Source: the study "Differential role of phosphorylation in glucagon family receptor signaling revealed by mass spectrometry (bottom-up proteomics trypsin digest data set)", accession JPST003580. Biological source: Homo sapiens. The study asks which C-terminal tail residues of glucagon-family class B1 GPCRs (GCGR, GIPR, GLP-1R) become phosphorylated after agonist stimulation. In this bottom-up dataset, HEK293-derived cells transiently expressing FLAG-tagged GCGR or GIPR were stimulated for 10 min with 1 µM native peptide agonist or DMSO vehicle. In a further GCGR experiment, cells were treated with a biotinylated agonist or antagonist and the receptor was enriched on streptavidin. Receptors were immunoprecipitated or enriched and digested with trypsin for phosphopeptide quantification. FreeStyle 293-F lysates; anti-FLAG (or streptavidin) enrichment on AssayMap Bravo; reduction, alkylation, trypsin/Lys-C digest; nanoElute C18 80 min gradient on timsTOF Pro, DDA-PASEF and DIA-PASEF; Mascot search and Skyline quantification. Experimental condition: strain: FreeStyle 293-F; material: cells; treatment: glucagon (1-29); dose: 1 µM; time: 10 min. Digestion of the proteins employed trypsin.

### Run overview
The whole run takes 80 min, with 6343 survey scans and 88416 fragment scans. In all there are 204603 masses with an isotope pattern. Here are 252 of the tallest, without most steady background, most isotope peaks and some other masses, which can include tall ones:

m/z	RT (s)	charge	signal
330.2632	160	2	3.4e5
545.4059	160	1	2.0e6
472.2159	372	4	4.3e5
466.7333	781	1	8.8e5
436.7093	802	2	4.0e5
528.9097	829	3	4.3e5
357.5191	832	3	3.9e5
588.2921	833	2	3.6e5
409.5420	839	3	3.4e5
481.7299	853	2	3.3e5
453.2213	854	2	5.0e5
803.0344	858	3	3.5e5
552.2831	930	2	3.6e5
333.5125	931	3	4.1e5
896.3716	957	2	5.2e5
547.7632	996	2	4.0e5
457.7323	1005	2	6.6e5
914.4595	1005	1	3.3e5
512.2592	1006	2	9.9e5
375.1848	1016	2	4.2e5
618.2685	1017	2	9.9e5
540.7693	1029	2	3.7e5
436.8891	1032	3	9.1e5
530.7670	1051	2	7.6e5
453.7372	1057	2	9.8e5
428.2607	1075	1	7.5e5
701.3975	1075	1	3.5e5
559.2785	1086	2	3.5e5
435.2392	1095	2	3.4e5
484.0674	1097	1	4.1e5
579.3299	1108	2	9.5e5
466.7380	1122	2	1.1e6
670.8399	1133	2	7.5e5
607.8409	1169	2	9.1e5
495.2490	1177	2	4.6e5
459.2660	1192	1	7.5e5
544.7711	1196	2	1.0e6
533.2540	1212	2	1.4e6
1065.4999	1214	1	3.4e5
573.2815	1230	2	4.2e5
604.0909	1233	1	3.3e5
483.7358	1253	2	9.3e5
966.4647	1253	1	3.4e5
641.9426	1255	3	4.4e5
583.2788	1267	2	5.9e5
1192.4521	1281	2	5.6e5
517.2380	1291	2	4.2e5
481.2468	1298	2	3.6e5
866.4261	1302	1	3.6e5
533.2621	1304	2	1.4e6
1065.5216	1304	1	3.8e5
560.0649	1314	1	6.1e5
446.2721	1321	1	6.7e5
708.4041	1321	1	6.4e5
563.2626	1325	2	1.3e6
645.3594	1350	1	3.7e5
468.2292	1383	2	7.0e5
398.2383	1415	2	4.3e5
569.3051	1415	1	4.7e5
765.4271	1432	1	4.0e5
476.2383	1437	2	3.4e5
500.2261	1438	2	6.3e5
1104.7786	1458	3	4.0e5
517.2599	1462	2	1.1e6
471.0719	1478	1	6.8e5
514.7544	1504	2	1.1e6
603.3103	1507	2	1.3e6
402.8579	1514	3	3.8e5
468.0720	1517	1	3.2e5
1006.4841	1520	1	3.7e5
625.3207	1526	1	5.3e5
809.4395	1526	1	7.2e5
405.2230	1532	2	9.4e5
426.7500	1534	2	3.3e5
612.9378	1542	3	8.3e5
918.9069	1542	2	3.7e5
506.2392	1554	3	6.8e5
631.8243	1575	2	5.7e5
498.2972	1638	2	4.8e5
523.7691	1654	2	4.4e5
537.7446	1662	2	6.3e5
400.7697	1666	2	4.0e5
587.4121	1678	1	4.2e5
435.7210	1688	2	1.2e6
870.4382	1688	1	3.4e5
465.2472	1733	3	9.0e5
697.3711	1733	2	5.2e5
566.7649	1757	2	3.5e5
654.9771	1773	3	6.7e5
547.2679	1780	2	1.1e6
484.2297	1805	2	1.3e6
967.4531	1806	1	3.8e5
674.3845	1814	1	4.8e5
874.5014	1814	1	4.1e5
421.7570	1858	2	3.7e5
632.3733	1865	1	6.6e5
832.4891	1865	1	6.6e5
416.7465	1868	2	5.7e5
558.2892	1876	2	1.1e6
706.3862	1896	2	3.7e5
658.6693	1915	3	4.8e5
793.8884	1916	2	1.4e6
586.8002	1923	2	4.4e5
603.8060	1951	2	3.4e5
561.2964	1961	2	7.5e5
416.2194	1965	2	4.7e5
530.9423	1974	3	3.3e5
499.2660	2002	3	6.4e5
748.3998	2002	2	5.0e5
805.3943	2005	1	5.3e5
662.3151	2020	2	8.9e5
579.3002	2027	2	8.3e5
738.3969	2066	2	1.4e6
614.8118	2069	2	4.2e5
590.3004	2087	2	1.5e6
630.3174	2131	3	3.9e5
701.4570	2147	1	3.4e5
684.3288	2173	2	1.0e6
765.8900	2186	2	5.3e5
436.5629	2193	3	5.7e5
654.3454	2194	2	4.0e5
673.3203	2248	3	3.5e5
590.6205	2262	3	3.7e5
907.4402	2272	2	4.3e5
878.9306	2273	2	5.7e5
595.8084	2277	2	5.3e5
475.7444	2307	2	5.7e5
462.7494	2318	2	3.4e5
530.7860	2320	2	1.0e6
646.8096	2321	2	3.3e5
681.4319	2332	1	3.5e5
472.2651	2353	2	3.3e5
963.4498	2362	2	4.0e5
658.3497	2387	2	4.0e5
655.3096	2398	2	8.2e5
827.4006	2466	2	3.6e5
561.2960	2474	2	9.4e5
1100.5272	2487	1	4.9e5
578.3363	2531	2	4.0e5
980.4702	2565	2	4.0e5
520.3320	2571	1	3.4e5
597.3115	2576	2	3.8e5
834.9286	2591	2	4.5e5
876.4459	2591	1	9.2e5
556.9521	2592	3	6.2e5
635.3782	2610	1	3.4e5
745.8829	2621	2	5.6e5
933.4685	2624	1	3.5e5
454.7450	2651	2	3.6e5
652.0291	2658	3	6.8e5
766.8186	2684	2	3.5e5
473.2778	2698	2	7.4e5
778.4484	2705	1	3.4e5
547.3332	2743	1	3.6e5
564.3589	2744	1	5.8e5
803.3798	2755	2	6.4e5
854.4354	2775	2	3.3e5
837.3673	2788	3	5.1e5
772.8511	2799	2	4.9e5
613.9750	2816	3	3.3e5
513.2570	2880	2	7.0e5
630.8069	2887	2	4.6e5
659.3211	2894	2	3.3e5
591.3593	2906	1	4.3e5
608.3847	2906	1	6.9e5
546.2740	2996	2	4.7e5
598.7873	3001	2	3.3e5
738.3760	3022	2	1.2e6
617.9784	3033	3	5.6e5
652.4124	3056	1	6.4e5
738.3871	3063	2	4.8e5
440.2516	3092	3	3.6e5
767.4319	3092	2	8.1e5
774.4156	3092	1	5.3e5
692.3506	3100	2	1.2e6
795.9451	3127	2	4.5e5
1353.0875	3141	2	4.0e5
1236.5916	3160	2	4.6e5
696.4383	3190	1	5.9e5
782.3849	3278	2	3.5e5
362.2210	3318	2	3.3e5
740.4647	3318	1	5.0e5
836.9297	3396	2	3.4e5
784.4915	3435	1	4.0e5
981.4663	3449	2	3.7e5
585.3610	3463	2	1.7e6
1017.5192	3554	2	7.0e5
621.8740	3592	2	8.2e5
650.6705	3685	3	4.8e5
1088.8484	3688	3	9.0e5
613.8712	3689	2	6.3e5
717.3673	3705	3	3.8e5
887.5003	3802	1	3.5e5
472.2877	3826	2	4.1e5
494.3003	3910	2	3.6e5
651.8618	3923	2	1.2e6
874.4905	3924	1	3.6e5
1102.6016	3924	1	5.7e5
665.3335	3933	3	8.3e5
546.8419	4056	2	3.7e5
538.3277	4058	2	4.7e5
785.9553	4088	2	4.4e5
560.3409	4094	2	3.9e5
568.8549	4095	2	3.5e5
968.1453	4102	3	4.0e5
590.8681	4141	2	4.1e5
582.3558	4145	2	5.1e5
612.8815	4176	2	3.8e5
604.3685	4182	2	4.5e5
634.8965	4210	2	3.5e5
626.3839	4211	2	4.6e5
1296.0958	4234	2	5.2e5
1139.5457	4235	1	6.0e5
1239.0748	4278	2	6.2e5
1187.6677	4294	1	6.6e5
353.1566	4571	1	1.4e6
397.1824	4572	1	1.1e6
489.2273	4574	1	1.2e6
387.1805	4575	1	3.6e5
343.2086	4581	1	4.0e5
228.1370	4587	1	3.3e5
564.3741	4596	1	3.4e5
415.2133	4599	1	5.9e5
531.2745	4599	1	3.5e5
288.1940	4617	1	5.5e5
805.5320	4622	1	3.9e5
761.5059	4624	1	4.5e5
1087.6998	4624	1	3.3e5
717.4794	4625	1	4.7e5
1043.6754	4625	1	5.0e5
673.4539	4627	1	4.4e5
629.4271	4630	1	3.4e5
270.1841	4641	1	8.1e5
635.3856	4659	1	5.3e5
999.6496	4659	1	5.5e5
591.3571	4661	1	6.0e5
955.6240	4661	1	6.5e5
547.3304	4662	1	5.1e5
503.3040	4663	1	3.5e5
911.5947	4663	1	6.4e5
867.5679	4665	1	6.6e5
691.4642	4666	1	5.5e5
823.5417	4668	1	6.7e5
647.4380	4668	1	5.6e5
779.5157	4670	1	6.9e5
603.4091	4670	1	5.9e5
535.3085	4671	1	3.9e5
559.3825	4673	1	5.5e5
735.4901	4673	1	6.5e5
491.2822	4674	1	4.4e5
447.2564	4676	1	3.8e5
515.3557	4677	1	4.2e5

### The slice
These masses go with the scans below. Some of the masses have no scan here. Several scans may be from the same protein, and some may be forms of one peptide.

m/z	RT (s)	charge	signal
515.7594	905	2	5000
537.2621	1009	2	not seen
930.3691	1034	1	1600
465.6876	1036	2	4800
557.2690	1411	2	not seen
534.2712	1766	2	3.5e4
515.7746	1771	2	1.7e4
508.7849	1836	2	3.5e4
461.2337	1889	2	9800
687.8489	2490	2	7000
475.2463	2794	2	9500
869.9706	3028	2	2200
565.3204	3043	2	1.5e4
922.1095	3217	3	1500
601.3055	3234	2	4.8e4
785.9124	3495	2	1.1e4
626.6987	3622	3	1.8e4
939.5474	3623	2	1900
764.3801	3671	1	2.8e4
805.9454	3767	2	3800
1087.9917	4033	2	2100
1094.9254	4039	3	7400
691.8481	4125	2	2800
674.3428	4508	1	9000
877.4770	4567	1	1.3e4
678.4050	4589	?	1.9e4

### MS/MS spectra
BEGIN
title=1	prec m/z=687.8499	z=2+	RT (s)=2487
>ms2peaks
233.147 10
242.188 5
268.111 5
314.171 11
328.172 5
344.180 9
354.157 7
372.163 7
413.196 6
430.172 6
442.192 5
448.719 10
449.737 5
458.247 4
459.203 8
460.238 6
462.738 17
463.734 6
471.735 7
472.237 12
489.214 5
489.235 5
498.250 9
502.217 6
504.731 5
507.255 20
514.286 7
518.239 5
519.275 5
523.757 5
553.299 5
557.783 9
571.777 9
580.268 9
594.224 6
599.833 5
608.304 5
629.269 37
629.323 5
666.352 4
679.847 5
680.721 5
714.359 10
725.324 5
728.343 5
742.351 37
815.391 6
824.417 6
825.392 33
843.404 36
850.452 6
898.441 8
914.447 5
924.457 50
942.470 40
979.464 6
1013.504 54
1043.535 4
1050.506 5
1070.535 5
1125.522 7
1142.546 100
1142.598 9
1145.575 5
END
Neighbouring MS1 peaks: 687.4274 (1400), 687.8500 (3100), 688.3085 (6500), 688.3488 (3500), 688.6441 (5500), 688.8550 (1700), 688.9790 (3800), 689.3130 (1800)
Peptide call: AYHEQLTVAEIT - near certain
Protein: Tubulin alpha-1C chain (TUBA1C, Q9BQE3)
Interpreted peaks: 233.147 (y2) | 314.171 (internal AEI) | 344.180 (y3-H2O) | 354.157 (b3-H2O) | 372.163 (b3) | 413.196 (b7-H2O²⁺) | 430.172 (internal YHE) | 462.738 (b8-H2O²⁺) | 471.735 (b8²⁺) | 472.237 (internal EQLT) | 498.250 (b9-H2O²⁺) | 507.255 (b9²⁺) | 514.286 (y5-H2O) | 571.777 (b10²⁺) | 629.269 (b5) | 714.359 (a6) | 725.324 (b6-NH3) | 742.351 (b6) | 825.392 (b7-H2O) | 843.404 (b7) | 924.457 (b8-H2O) | 942.470 (b8) | 1013.504 (b9) | 1125.522 (b10-NH3) | 1142.546 (b10)

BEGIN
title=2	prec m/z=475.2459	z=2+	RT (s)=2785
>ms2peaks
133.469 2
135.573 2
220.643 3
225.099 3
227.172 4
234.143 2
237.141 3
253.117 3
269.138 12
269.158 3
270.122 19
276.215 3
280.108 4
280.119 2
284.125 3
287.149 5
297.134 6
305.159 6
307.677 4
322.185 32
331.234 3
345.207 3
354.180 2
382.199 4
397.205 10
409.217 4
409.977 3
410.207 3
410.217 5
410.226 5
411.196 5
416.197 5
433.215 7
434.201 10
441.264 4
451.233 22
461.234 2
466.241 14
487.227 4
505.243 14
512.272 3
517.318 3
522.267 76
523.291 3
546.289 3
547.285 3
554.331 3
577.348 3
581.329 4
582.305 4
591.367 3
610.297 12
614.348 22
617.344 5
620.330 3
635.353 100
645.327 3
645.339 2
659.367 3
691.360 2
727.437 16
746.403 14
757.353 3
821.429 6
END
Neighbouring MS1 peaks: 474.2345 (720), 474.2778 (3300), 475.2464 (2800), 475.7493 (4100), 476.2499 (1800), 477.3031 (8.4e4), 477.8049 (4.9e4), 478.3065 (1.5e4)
Peptide call: QWLAEFR - near certain
Protein: Dihydrolipoyllysine-residue acetyltransferase component of pyruvate dehydrogenase complex, mitochondrial (DLAT, P10515)
Interpreted peaks: 287.149 (a2) | 297.134 (b2-H2O) | 305.159 (y2-NH3) | 322.185 (y2) | 410.217 (b3-H2O) | 433.215 (y3-H2O) | 434.201 (y3-NH3) | 451.233 (y3) | 466.241 (p-H2O²⁺) | 505.243 (y4-NH3) | 522.267 (y4) | 610.297 (b5-H2O) | 617.344 (y5-H2O) | 635.353 (y5) | 821.429 (y6)

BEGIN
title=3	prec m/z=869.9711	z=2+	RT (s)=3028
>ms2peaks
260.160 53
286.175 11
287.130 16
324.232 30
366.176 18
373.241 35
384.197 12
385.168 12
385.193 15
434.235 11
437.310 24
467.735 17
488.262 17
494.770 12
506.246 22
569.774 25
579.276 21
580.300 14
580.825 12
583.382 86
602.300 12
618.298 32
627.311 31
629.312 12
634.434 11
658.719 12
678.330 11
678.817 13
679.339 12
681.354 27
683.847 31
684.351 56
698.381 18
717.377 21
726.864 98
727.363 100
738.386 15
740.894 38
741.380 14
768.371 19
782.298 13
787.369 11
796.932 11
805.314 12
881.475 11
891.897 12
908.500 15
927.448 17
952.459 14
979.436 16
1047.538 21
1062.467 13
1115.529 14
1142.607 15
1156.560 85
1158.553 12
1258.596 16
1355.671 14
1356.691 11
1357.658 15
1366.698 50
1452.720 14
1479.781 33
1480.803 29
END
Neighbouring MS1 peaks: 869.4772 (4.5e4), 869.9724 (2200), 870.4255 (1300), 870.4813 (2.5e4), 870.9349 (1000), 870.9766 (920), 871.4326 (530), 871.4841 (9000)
Peptide call: RLEGIENDTQPILLQ - near certain
Protein: Supervillin (SVIL, O95425)
Interpreted peaks: 260.160 (y2) | 373.241 (y3) | 437.310 (internal PILL) | 506.246 (b9-NH3²⁺) | 569.774 (b10-H2O²⁺) | 583.382 (y5) | 618.298 (b11-H2O²⁺) | 627.311 (b11²⁺) | 681.354 (b6-NH3) | 683.847 (b12²⁺) | 698.381 (b6) | 796.932 (b14²⁺) | 927.448 (b8) | 1156.560 (b10) | 1366.698 (b12) | 1452.720 (y13-NH3) | 1479.781 (b13)

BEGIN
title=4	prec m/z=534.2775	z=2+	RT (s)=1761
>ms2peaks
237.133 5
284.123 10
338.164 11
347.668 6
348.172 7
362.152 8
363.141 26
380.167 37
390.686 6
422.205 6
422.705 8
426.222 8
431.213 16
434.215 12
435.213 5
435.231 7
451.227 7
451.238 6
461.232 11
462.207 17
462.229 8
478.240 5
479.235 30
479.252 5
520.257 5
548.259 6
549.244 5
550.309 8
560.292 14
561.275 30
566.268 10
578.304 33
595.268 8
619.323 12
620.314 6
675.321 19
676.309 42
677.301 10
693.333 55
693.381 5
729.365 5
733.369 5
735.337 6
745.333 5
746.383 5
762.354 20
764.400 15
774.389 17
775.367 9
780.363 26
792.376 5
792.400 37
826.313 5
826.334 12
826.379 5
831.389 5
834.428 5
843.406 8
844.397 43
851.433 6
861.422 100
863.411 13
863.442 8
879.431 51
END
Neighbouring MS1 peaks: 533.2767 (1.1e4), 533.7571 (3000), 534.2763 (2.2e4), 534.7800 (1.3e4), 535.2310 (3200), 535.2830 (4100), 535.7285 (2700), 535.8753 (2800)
Peptide call: QNHVVDVSVA - near certain
Protein: Dihydrolipoyllysine-residue acetyltransferase component of pyruvate dehydrogenase complex, mitochondrial (DLAT, P10515)
Interpreted peaks: 237.133 (internal HV) | 338.164 (b6-H2O²⁺) | 363.141 (b3-NH3) | 380.167 (b3) | 431.213 (b8-H2O²⁺) | 451.227 (internal HVVD) | 451.238 (a4) | 462.207 (b4-NH3) | 479.235 (b4) | 550.309 (a5) | 560.292 (b5-H2O) | 561.275 (b5-NH3) | 578.304 (b5) | 675.321 (b6-H2O) | 676.309 (b6-NH3) | 693.333 (b6) | 764.400 (a7) | 774.389 (b7-H2O) | 775.367 (b7-NH3) | 792.400 (b7) | 851.433 (a8) | 861.422 (b8-H2O) | 879.431 (b8)

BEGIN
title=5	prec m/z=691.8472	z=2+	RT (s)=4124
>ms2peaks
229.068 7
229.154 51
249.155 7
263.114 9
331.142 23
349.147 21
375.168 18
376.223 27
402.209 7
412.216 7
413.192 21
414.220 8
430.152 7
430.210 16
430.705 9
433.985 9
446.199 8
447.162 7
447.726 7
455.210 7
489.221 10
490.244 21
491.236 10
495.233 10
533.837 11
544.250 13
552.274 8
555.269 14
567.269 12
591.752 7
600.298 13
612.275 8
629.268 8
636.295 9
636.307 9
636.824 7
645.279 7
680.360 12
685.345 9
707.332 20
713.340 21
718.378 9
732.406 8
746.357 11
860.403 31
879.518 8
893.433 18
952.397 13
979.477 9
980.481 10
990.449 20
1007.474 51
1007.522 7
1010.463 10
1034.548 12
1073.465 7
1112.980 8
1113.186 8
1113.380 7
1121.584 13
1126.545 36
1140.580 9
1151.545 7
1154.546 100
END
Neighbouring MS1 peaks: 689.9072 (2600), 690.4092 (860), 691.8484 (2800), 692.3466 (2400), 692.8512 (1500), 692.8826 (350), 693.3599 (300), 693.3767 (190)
Peptide call: FNSVAGHFFFPL - near certain
Protein: Telomere length regulation protein TEL2 homolog (TELO2, Q9Y4R8)
Interpreted peaks: 229.154 (y2) | 331.142 (b3-H2O) | 349.147 (b3) | 376.223 (y3) | 413.192 (internal AGHF) | 430.210 (b4-H2O) | 430.705 (b8²⁺) | 489.221 (internal GHFF) | 495.233 (b9-H2O²⁺) | 685.345 (a7) | 713.340 (b7) | 860.403 (b8) | 979.477 (a9) | 980.481 (a9 isotope) | 990.449 (b9-NH3) | 1007.474 (b9) | 1034.548 (y9) | 1121.584 (y10) | 1126.545 (a10) | 1154.546 (b10)

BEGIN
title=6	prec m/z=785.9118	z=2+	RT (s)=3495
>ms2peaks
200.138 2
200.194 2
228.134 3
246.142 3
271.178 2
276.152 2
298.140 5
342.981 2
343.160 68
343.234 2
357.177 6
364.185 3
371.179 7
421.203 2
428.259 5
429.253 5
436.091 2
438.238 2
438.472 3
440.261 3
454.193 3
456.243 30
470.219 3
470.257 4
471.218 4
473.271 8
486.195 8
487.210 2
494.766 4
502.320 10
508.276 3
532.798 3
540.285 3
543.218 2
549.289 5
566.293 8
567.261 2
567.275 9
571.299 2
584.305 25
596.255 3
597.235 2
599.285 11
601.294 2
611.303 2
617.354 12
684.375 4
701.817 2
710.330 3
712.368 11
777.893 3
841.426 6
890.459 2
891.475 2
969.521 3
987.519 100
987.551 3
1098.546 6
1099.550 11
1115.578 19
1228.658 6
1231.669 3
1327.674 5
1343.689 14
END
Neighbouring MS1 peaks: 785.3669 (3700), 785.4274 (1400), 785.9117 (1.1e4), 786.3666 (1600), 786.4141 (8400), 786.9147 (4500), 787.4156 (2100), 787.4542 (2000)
Peptide call: [Carbamidomethyl]-GIDLQTVKGTGPDGR - long shot
Interpreted peaks: 200.138 (a2) | 228.134 (b2) | 343.160 (b3) | 357.177 (internal DLQ) | 438.238 (b4-H2O) | 456.243 (b4) | 470.257 (internal IDLQ) | 549.289 (y11-H2O²⁺) | 566.293 (b5-H2O) | 567.275 (b5-NH3) | 584.305 (b5) | 987.519 (y10) | 1098.546 (y11-NH3) | 1115.578 (y11) | 1228.658 (y12) | 1343.689 (y13)

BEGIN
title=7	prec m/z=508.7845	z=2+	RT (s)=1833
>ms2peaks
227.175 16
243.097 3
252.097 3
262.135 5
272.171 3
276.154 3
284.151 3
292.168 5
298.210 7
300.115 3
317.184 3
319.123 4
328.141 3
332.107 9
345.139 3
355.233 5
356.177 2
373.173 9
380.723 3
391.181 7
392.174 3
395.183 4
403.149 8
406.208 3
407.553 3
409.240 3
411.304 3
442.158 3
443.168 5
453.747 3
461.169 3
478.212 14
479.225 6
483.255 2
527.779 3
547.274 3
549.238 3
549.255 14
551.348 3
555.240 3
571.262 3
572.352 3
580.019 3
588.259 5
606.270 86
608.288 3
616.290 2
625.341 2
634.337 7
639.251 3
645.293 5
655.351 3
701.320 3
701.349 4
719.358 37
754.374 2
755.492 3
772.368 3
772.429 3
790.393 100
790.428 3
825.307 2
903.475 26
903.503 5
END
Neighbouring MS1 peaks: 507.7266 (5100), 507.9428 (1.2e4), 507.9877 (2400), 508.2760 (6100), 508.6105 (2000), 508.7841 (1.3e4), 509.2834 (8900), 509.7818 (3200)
Peptide call: ILAIGASEDK - near certain
Protein: Dihydrolipoyllysine-residue acetyltransferase component of pyruvate dehydrogenase complex, mitochondrial (DLAT, P10515)
Interpreted peaks: 227.175 (b2) | 262.135 (y2) | 298.210 (b3) | 332.107 (internal SED) | 345.139 (internal GASE) | 355.233 (internal LAIG) | 373.173 (y3-H2O) | 391.181 (y3) | 411.304 (b4) | 478.212 (y4) | 549.255 (y5) | 588.259 (y6-H2O) | 606.270 (y6) | 701.349 (y7-H2O) | 719.358 (y7) | 790.393 (y8) | 903.475 (y9)

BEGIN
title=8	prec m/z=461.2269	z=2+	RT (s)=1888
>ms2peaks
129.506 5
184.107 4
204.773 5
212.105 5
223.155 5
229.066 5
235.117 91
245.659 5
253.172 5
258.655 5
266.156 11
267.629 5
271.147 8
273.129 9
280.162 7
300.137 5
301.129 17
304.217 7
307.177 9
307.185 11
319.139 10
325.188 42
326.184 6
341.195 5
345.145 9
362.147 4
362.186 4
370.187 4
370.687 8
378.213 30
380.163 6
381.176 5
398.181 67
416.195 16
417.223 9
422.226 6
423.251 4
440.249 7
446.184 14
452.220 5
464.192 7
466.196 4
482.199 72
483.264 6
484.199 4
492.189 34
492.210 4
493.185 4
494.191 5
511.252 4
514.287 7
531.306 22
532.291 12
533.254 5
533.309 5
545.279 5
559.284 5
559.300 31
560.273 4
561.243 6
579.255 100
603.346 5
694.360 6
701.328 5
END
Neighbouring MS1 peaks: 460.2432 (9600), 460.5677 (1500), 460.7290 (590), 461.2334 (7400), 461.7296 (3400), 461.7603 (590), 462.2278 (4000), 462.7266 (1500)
Peptide call: QTIPHYY - very likely
Protein: Dihydrolipoyllysine-residue acetyltransferase component of pyruvate dehydrogenase complex, mitochondrial (DLAT, P10515)
Interpreted peaks: 212.105 (b2-H2O) | 325.188 (b3-H2O) | 345.145 (y2) | 370.687 (b6²⁺) | 398.181 (internal PHY) | 440.249 (b4) | 452.220 (p-H2O²⁺) | 464.192 (y3-H2O) | 482.199 (y3) | 559.300 (b5-H2O) | 560.273 (b5-NH3) | 561.243 (y4-H2O) | 579.255 (y4)

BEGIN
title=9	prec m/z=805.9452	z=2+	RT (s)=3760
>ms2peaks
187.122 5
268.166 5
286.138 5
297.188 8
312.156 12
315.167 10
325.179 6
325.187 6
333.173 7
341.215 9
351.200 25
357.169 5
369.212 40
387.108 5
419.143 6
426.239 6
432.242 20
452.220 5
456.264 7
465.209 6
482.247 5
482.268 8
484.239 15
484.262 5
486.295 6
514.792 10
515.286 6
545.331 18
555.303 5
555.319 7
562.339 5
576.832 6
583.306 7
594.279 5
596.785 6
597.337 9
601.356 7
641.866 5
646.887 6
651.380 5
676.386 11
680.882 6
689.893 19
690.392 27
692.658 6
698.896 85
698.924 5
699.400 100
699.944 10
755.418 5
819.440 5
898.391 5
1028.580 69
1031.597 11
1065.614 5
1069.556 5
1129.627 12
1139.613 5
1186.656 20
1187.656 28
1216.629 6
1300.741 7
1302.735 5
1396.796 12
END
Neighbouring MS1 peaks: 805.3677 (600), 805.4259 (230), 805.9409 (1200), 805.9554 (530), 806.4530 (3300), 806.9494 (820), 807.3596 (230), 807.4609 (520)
Peptide call: DVPLGTPLC[Carbamidomethyl]IIVE[Carbamidomethyl]K - likely
Protein: Dihydrolipoyllysine-residue acetyltransferase component of pyruvate dehydrogenase complex, mitochondrial (DLAT, P10515), if the peptide is right
Interpreted peaks: 268.166 (internal PLG) | 286.138 (internal VE[Carbamidomethyl]) | 312.156 (b3) | 315.167 (y2-H2O) | 333.173 (y2) | 369.212 (internal PLGT) | 432.242 (y3) | 482.268 (b5) | 484.262 (internal PLC[Carbamidomethyl]I) | 514.792 (y8²⁺) | 545.331 (y4) | 583.306 (b6) | 641.866 (y11-NH3²⁺) | 689.893 (y12-H2O²⁺) | 690.392 (y12-NH3²⁺) | 698.896 (y12²⁺) | 699.400 (y12²⁺ isotope) | 1028.580 (y8) | 1129.627 (y9) | 1186.656 (y10) | 1187.656 (y10 isotope) | 1396.796 (y12)

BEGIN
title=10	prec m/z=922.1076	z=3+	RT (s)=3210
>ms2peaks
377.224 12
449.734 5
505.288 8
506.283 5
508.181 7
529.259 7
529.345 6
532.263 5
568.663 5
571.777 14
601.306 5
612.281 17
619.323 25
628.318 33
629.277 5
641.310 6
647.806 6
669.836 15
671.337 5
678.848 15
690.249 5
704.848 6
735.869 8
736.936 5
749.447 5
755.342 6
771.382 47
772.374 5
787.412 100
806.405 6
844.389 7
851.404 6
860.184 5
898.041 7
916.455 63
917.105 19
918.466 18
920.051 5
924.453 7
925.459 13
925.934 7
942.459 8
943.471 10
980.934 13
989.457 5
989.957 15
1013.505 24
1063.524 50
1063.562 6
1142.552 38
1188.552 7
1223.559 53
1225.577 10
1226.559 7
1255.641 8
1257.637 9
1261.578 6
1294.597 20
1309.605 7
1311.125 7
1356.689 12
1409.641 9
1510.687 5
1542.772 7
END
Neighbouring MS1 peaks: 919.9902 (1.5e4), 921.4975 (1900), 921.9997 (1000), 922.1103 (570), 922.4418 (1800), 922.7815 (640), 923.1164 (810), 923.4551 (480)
Relative to scan 1, this peptide measures about 1389.62 Da heavier. Shared peaks include scan 1's b5, b8, b9, b10 and b10²⁺.
Peptide call: AYHEQLTVAEITNAC[Carbamidomethyl]FEPANQMVK - near certain
Protein: Tubulin alpha-1C chain (TUBA1C, Q9BQE3)
Interpreted peaks: 377.224 (y3) | 449.734 (y8-H2O²⁺) | 505.288 (y4) | 532.263 (y9²⁺) | 571.777 (b10²⁺) | 612.281 (y10²⁺) | 619.323 (y5) | 628.318 (b11²⁺) | 629.277 (b5) | 641.310 (internal PANQMV) | 647.806 (y11²⁺) | 669.836 (b12-H2O²⁺) | 678.848 (b12²⁺) | 735.869 (b13²⁺) | 755.342 (y13²⁺) | 771.382 (b14²⁺) | 787.412 (y7) | 851.404 (b15²⁺) | 916.455 (y8) | 924.453 (b8-H2O) | 925.459 (b8-NH3) | 942.459 (b8) | 980.934 (b17-NH3²⁺) | 989.457 (b17²⁺) | 1013.505 (b9) | 1063.524 (y9) | 1142.552 (b10) | 1188.552 (y21-NH3²⁺) | 1223.559 (y10) | 1255.641 (b11) | 1294.597 (y11) | 1309.605 (b23²⁺) | 1356.689 (b12)

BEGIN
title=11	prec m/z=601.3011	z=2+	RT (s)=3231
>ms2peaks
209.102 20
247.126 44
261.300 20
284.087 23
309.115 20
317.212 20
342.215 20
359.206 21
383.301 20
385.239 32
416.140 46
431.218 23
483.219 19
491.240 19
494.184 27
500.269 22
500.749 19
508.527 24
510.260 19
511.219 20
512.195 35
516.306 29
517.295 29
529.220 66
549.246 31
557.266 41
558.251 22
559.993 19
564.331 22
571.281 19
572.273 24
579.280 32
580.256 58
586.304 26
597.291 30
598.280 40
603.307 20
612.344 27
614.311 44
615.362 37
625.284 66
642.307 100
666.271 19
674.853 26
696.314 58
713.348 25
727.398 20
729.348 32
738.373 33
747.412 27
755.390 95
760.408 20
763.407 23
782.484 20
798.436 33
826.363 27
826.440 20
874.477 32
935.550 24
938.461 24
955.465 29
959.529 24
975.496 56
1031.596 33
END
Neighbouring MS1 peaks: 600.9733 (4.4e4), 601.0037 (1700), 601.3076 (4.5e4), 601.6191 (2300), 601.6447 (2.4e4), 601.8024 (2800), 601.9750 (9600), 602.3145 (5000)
Peptide call: INEGDLIAEVE - near certain
Protein: Dihydrolipoyllysine-residue acetyltransferase component of pyruvate dehydrogenase complex, mitochondrial (DLAT, P10515)
Interpreted peaks: 247.126 (y2) | 416.140 (internal NEGD) | 511.219 (b5-H2O) | 512.195 (b5-NH3) | 529.220 (b5) | 614.311 (a6) | 625.284 (b6-NH3) | 642.307 (b6) | 727.398 (a7) | 738.373 (b7-NH3) | 755.390 (b7) | 826.440 (b8) | 955.465 (b9)

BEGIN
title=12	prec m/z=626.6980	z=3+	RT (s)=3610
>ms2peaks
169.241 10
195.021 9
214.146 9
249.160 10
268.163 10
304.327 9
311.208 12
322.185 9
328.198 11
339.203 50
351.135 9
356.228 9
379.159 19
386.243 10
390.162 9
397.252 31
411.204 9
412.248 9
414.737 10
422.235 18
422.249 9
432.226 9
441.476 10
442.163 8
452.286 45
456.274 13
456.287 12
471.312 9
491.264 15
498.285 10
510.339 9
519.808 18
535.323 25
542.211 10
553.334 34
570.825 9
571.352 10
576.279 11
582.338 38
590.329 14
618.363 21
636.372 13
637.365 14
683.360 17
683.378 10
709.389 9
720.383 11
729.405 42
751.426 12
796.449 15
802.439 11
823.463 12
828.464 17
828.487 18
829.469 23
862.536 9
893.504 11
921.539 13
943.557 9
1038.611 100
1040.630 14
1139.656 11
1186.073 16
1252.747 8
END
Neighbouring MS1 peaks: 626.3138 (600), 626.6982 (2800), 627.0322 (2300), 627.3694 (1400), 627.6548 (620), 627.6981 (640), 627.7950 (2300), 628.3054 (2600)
Peptide call: VSTPAGLITPIVFNAHIK - very likely
Protein: Dihydrolipoyllysine-residue acetyltransferase component of pyruvate dehydrogenase complex, mitochondrial (DLAT, P10515)
Interpreted peaks: 322.185 (internal AHI) | 339.203 (internal PAGL) | 397.252 (y3) | 414.737 (y7²⁺) | 432.226 (internal VFNA) | 452.286 (internal PAGLI) | 519.808 (y9²⁺) | 553.334 (internal PAGLIT) | 582.338 (y5) | 618.363 (y11-NH3²⁺) | 729.405 (y6) | 828.464 (y7) | 1038.611 (y9) | 1139.656 (y10) | 1252.747 (y11)

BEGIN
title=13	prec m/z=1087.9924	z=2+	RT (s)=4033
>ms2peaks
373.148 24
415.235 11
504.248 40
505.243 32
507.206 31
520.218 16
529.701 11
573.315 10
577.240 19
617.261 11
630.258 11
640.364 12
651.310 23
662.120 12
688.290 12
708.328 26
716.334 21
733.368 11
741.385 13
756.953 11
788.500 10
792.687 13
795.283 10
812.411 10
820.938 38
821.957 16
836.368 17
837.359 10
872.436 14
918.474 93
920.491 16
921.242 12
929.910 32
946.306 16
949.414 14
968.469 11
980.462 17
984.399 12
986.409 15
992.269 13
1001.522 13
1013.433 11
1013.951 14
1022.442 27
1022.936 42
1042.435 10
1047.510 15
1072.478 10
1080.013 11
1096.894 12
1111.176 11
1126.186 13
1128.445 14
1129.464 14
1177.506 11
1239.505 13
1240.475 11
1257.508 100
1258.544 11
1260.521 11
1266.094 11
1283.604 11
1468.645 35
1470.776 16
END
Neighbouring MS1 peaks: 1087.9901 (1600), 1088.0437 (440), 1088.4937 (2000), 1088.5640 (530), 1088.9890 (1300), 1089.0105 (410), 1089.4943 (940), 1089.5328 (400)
Peptide call: VTIHEC[Carbamidomethyl]DEGSEPLGFWDAL - very likely
Protein: Supervillin (SVIL, O95425)
Interpreted peaks: 373.148 (internal WDA) | 415.235 (internal PLGF) | 504.248 (y4) | 520.218 (internal FWDA) | 651.310 (y5) | 708.328 (y6) | 716.334 (internal PLGFWD) | 836.368 (b15²⁺) | 837.359 (b7-H2O) | 918.474 (y8) | 984.399 (b8) | 1013.433 (b18-H2O²⁺) | 1022.442 (b18²⁺) | 1022.936 (b18²⁺ isotope) | 1047.510 (y9) | 1128.445 (b10) | 1239.505 (b11-H2O) | 1257.508 (b11)

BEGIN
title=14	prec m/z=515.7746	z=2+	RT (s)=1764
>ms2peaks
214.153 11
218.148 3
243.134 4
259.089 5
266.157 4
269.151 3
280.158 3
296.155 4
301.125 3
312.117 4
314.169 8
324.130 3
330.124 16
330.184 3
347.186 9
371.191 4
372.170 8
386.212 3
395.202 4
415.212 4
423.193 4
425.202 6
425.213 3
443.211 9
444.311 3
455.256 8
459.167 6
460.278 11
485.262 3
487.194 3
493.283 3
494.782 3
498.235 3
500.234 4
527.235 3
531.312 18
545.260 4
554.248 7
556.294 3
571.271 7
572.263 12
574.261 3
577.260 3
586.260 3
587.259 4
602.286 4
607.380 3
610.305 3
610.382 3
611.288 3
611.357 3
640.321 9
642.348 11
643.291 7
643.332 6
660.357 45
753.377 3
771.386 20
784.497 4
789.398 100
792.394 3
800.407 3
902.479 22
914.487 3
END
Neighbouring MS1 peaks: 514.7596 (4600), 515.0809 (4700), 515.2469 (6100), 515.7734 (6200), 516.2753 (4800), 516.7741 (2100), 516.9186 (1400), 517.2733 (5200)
Peptide call: QLEEAELAK - toss-up; alternatively QELEAELAK - long shot
The order of two neighbouring residues is in doubt.
Interpreted peaks for the leading candidate: 214.153 (a2) | 218.148 (y2) | 243.134 (internal LE) | 259.089 (internal EE) | 266.157 (y5²⁺) | 314.169 (internal AEL) | 371.191 (b3) | 395.202 (y7²⁺) | 443.211 (internal LEEA) | 459.167 (internal EEAE) | 460.278 (y4) | 500.234 (b4) | 531.312 (y5) | 554.248 (b5-NH3) | 571.271 (b5) | 642.348 (y6-H2O) | 643.332 (y6-NH3) | 660.357 (y6) | 771.386 (y7-H2O) | 789.398 (y7) | 902.479 (y8)

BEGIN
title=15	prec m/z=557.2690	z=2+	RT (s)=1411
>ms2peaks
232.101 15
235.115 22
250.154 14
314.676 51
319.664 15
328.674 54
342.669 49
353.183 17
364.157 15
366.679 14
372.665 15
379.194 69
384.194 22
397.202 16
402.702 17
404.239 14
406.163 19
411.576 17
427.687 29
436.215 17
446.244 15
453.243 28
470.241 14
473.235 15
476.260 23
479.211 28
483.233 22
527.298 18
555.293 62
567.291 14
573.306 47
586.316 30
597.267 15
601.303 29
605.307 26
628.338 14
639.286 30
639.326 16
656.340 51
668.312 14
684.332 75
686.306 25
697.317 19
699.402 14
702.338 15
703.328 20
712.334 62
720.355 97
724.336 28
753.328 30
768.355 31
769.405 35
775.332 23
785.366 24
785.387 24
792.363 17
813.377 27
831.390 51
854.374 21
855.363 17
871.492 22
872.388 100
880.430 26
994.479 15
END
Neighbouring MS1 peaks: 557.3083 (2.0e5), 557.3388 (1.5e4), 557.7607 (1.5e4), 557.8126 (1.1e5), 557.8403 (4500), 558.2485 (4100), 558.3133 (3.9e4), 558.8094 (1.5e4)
Peptide call: LQPHEFQGGT - near certain
Protein: Dihydrolipoyllysine-residue acetyltransferase component of pyruvate dehydrogenase complex, mitochondrial (DLAT, P10515)
Interpreted peaks: 427.687 (y8-H2O²⁺) | 476.260 (b4) | 605.307 (b5) | 775.332 (y7) | 854.374 (y8-H2O) | 855.363 (y8-NH3) | 872.388 (y8) | 880.430 (b7) | 994.479 (b9)

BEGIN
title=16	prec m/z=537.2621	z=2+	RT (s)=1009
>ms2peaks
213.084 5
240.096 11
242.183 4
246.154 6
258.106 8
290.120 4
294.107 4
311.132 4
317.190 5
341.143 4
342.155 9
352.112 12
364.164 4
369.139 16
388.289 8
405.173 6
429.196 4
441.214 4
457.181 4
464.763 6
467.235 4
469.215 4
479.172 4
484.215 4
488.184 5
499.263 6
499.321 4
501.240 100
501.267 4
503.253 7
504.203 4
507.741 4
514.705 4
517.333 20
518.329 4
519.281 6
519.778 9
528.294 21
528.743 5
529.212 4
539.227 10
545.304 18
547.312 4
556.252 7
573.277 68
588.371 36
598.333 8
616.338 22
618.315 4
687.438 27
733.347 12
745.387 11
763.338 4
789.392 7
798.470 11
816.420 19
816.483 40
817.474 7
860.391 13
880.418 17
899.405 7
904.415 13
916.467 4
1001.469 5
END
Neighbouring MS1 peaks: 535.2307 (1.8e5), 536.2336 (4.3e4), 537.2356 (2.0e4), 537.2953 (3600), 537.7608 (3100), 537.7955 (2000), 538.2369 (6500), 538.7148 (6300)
Peptide call: EQAELE[Carbamidomethyl]AAR - very likely
Protein: Plectin (PLEC, Q15149)
Interpreted peaks: 240.096 (b2-H2O) | 246.154 (y2) | 258.106 (b2) | 311.132 (b3-H2O) | 317.190 (y3) | 503.253 (y4) | 528.743 (p-NH3²⁺) | 598.333 (y5-H2O) | 616.338 (y5) | 745.387 (y6) | 816.420 (y7) | 899.405 (b8)

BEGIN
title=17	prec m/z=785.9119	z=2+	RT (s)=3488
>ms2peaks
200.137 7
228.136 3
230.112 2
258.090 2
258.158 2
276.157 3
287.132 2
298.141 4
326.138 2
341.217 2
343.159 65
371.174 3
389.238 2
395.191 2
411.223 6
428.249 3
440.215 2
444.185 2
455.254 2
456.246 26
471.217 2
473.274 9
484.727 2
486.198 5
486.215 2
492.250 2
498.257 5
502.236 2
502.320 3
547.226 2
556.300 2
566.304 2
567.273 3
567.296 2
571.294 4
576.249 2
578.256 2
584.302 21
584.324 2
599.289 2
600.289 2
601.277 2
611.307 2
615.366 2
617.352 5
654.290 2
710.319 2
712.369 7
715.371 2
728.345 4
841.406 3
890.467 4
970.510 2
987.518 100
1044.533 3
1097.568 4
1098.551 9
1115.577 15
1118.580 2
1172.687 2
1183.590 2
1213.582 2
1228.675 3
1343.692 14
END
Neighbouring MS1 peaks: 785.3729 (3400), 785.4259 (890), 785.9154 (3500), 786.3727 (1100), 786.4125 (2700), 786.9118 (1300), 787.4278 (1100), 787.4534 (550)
Peptide call: none found

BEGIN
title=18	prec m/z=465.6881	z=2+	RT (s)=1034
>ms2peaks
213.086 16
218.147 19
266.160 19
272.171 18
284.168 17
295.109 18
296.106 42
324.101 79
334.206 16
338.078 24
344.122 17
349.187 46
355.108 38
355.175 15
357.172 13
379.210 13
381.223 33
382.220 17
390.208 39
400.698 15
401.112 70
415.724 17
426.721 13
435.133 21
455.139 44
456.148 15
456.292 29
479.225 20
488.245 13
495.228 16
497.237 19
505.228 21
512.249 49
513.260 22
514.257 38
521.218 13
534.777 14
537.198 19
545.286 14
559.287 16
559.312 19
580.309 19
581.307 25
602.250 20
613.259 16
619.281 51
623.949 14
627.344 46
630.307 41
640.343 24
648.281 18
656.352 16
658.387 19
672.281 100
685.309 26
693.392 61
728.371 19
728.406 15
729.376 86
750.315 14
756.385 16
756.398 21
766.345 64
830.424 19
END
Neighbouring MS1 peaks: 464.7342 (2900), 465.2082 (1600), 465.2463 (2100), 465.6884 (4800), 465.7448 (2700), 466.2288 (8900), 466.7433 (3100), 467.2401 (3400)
Peptide call: EEC[Carbamidomethyl]YMAK - very likely
Protein: Dihydrolipoyllysine-residue acetyltransferase component of pyruvate dehydrogenase complex, mitochondrial (DLAT, P10515)
Interpreted peaks: 218.147 (y2) | 349.187 (y3) | 401.112 (b3-H2O) | 495.228 (y4-NH3) | 512.249 (y4) | 672.281 (y5)

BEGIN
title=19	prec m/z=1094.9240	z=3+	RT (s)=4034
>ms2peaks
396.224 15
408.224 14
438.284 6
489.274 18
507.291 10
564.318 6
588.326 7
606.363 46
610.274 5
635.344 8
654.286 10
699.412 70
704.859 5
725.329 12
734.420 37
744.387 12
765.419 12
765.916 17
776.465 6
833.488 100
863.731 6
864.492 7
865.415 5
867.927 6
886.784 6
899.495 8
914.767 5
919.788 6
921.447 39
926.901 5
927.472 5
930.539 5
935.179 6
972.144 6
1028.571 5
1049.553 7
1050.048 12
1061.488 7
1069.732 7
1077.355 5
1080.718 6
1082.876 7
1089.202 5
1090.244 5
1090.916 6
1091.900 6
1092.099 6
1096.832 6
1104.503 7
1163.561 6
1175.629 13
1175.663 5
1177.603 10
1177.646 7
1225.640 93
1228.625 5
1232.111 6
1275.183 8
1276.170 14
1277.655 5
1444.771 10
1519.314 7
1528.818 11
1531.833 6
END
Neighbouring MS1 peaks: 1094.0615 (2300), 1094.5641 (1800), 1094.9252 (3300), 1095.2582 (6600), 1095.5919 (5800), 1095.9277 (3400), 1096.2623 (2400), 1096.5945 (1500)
Peptide call: [Carbamidomethyl]-VAPAPAAVVPPTGPGM[Oxidation]APVPTGVFTDIPISNIR - toss-up
Protein: Dihydrolipoyllysine-residue acetyltransferase component of pyruvate dehydrogenase complex, mitochondrial (DLAT, P10515), if the peptide is right
Interpreted peaks: 396.224 (b4) | 408.224 (internal PAPAA) | 489.274 (y4) | 507.291 (internal PAPAAV) | 564.318 (b6) | 588.326 (y10²⁺) | 635.344 (b7) | 699.412 (y6) | 734.420 (b8) | 765.419 (y14²⁺) | 765.916 (y14²⁺ isotope) | 833.488 (b9) | 930.539 (b10) | 1028.571 (y9) | 1049.553 (y20²⁺) | 1050.048 (y20²⁺ isotope) | 1175.629 (y10) | 1225.640 (y24²⁺) | 1275.183 (y25²⁺) | 1519.314 (y31-H2O²⁺)

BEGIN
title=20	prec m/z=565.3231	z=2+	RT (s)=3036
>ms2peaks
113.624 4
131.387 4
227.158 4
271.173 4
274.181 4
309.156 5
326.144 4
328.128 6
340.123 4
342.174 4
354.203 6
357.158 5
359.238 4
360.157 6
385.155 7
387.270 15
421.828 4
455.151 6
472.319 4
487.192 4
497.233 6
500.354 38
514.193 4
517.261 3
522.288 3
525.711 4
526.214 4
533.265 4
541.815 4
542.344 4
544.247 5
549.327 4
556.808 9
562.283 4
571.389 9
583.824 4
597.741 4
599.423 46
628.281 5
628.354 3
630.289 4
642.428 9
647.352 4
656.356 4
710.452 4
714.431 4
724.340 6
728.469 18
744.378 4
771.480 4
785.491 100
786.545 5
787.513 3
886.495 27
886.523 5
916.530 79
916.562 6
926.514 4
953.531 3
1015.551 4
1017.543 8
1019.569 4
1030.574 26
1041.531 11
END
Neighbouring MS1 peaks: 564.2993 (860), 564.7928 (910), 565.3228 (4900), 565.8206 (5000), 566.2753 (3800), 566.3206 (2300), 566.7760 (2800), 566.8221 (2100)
Peptide call: VNMGEVLLVR - near certain
Protein: Dihydrolipoyllysine-residue acetyltransferase component of pyruvate dehydrogenase complex, mitochondrial (DLAT, P10515)
Interpreted peaks: 328.128 (b3-NH3) | 385.155 (b4-NH3) | 387.270 (y3) | 500.354 (y4) | 514.193 (b5-NH3) | 556.808 (p-NH3²⁺) | 599.423 (y5) | 630.289 (b6) | 710.452 (y6-H2O) | 728.469 (y6) | 785.491 (y7) | 916.530 (y8) | 1030.574 (y9)

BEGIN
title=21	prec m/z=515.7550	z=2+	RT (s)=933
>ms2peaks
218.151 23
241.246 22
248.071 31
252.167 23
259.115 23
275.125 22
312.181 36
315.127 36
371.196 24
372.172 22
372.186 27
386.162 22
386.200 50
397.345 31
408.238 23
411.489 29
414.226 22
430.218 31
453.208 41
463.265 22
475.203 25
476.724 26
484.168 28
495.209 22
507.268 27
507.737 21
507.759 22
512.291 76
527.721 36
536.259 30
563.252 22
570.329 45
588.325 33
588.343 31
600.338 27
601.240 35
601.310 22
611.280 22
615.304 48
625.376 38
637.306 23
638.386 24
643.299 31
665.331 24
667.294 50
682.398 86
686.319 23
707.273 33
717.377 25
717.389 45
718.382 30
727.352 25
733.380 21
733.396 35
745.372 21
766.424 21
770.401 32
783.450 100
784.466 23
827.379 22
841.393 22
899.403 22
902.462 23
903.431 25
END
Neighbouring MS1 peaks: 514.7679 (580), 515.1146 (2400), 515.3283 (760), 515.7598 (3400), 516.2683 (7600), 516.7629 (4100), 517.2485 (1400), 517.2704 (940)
Peptide call: SC[Carbamidomethyl]TGLVTHR - near certain
Protein: Supervillin (SVIL, O95425)
Interpreted peaks: 248.071 (b2) | 312.181 (y2) | 512.291 (y4) | 625.376 (y5) | 682.398 (y6) | 766.424 (y7-NH3) | 783.450 (y7)

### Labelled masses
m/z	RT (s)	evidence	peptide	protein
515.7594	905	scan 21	SC[Carbamidomethyl]TGLVTHR	SVIL
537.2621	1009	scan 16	EQAELE[Carbamidomethyl]AAR	PLEC
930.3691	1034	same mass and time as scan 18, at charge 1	EEC[Carbamidomethyl]YMAK	DLAT
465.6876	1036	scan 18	EEC[Carbamidomethyl]YMAK	DLAT
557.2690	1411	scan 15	LQPHEFQGGT	DLAT
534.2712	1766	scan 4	QNHVVDVSVA	DLAT
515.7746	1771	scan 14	QLEEAELAK (uncertain)	-
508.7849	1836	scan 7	ILAIGASEDK	DLAT
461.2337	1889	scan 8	QTIPHYY	DLAT
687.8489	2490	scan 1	AYHEQLTVAEIT	TUBA1C
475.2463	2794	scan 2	QWLAEFR	DLAT
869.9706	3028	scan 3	RLEGIENDTQPILLQ	SVIL
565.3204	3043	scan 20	VNMGEVLLVR	DLAT
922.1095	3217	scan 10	AYHEQLTVAEITNAC[Carbamidomethyl]FEPANQMVK	TUBA1C
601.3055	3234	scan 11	INEGDLIAEVE	DLAT
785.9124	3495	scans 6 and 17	[Carbamidomethyl]-GIDLQTVKGTGPDGR (only a guess)	-
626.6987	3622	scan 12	VSTPAGLITPIVFNAHIK	DLAT
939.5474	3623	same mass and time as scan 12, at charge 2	VSTPAGLITPIVFNAHIK	DLAT
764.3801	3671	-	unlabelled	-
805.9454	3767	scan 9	DVPLGTPLC[Carbamidomethyl]IIVE[Carbamidomethyl]K (uncertain)	DLAT, if the peptide is right
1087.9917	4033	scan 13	VTIHEC[Carbamidomethyl]DEGSEPLGFWDAL	SVIL
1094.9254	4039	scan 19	[Carbamidomethyl]-VAPAPAAVVPPTGPGM[Oxidation]APVPTGVFTDIPISNIR (only a guess)	DLAT, if the peptide is right
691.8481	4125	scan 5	FNSVAGHFFFPL	TELO2
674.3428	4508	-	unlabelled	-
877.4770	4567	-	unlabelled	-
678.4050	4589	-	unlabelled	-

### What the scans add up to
- Scans 1 and 10: 2 peptides of Tubulin alpha-1C chain (TUBA1C, Q9BQE3). These scans cover residues 281-304 of its 449 residues.
- Scans 2, 4, 7, 8, 11, 12, 15, 18 and 20: 9 peptides of Dihydrolipoyllysine-residue acetyltransferase component of pyruvate dehydrogenase complex, mitochondrial (DLAT, P10515). These scans cover residues 119-129, 141-147, 441-447, 452-461, 505-532, 553-562, 587-596 and 630-636 of its 647 residues. Scans 9 and 19 may belong here too.
- Scans 3, 13 and 21: 3 peptides of Supervillin (SVIL, O95425). These scans cover residues 10-33 and 1961-1979 of its 2214 residues.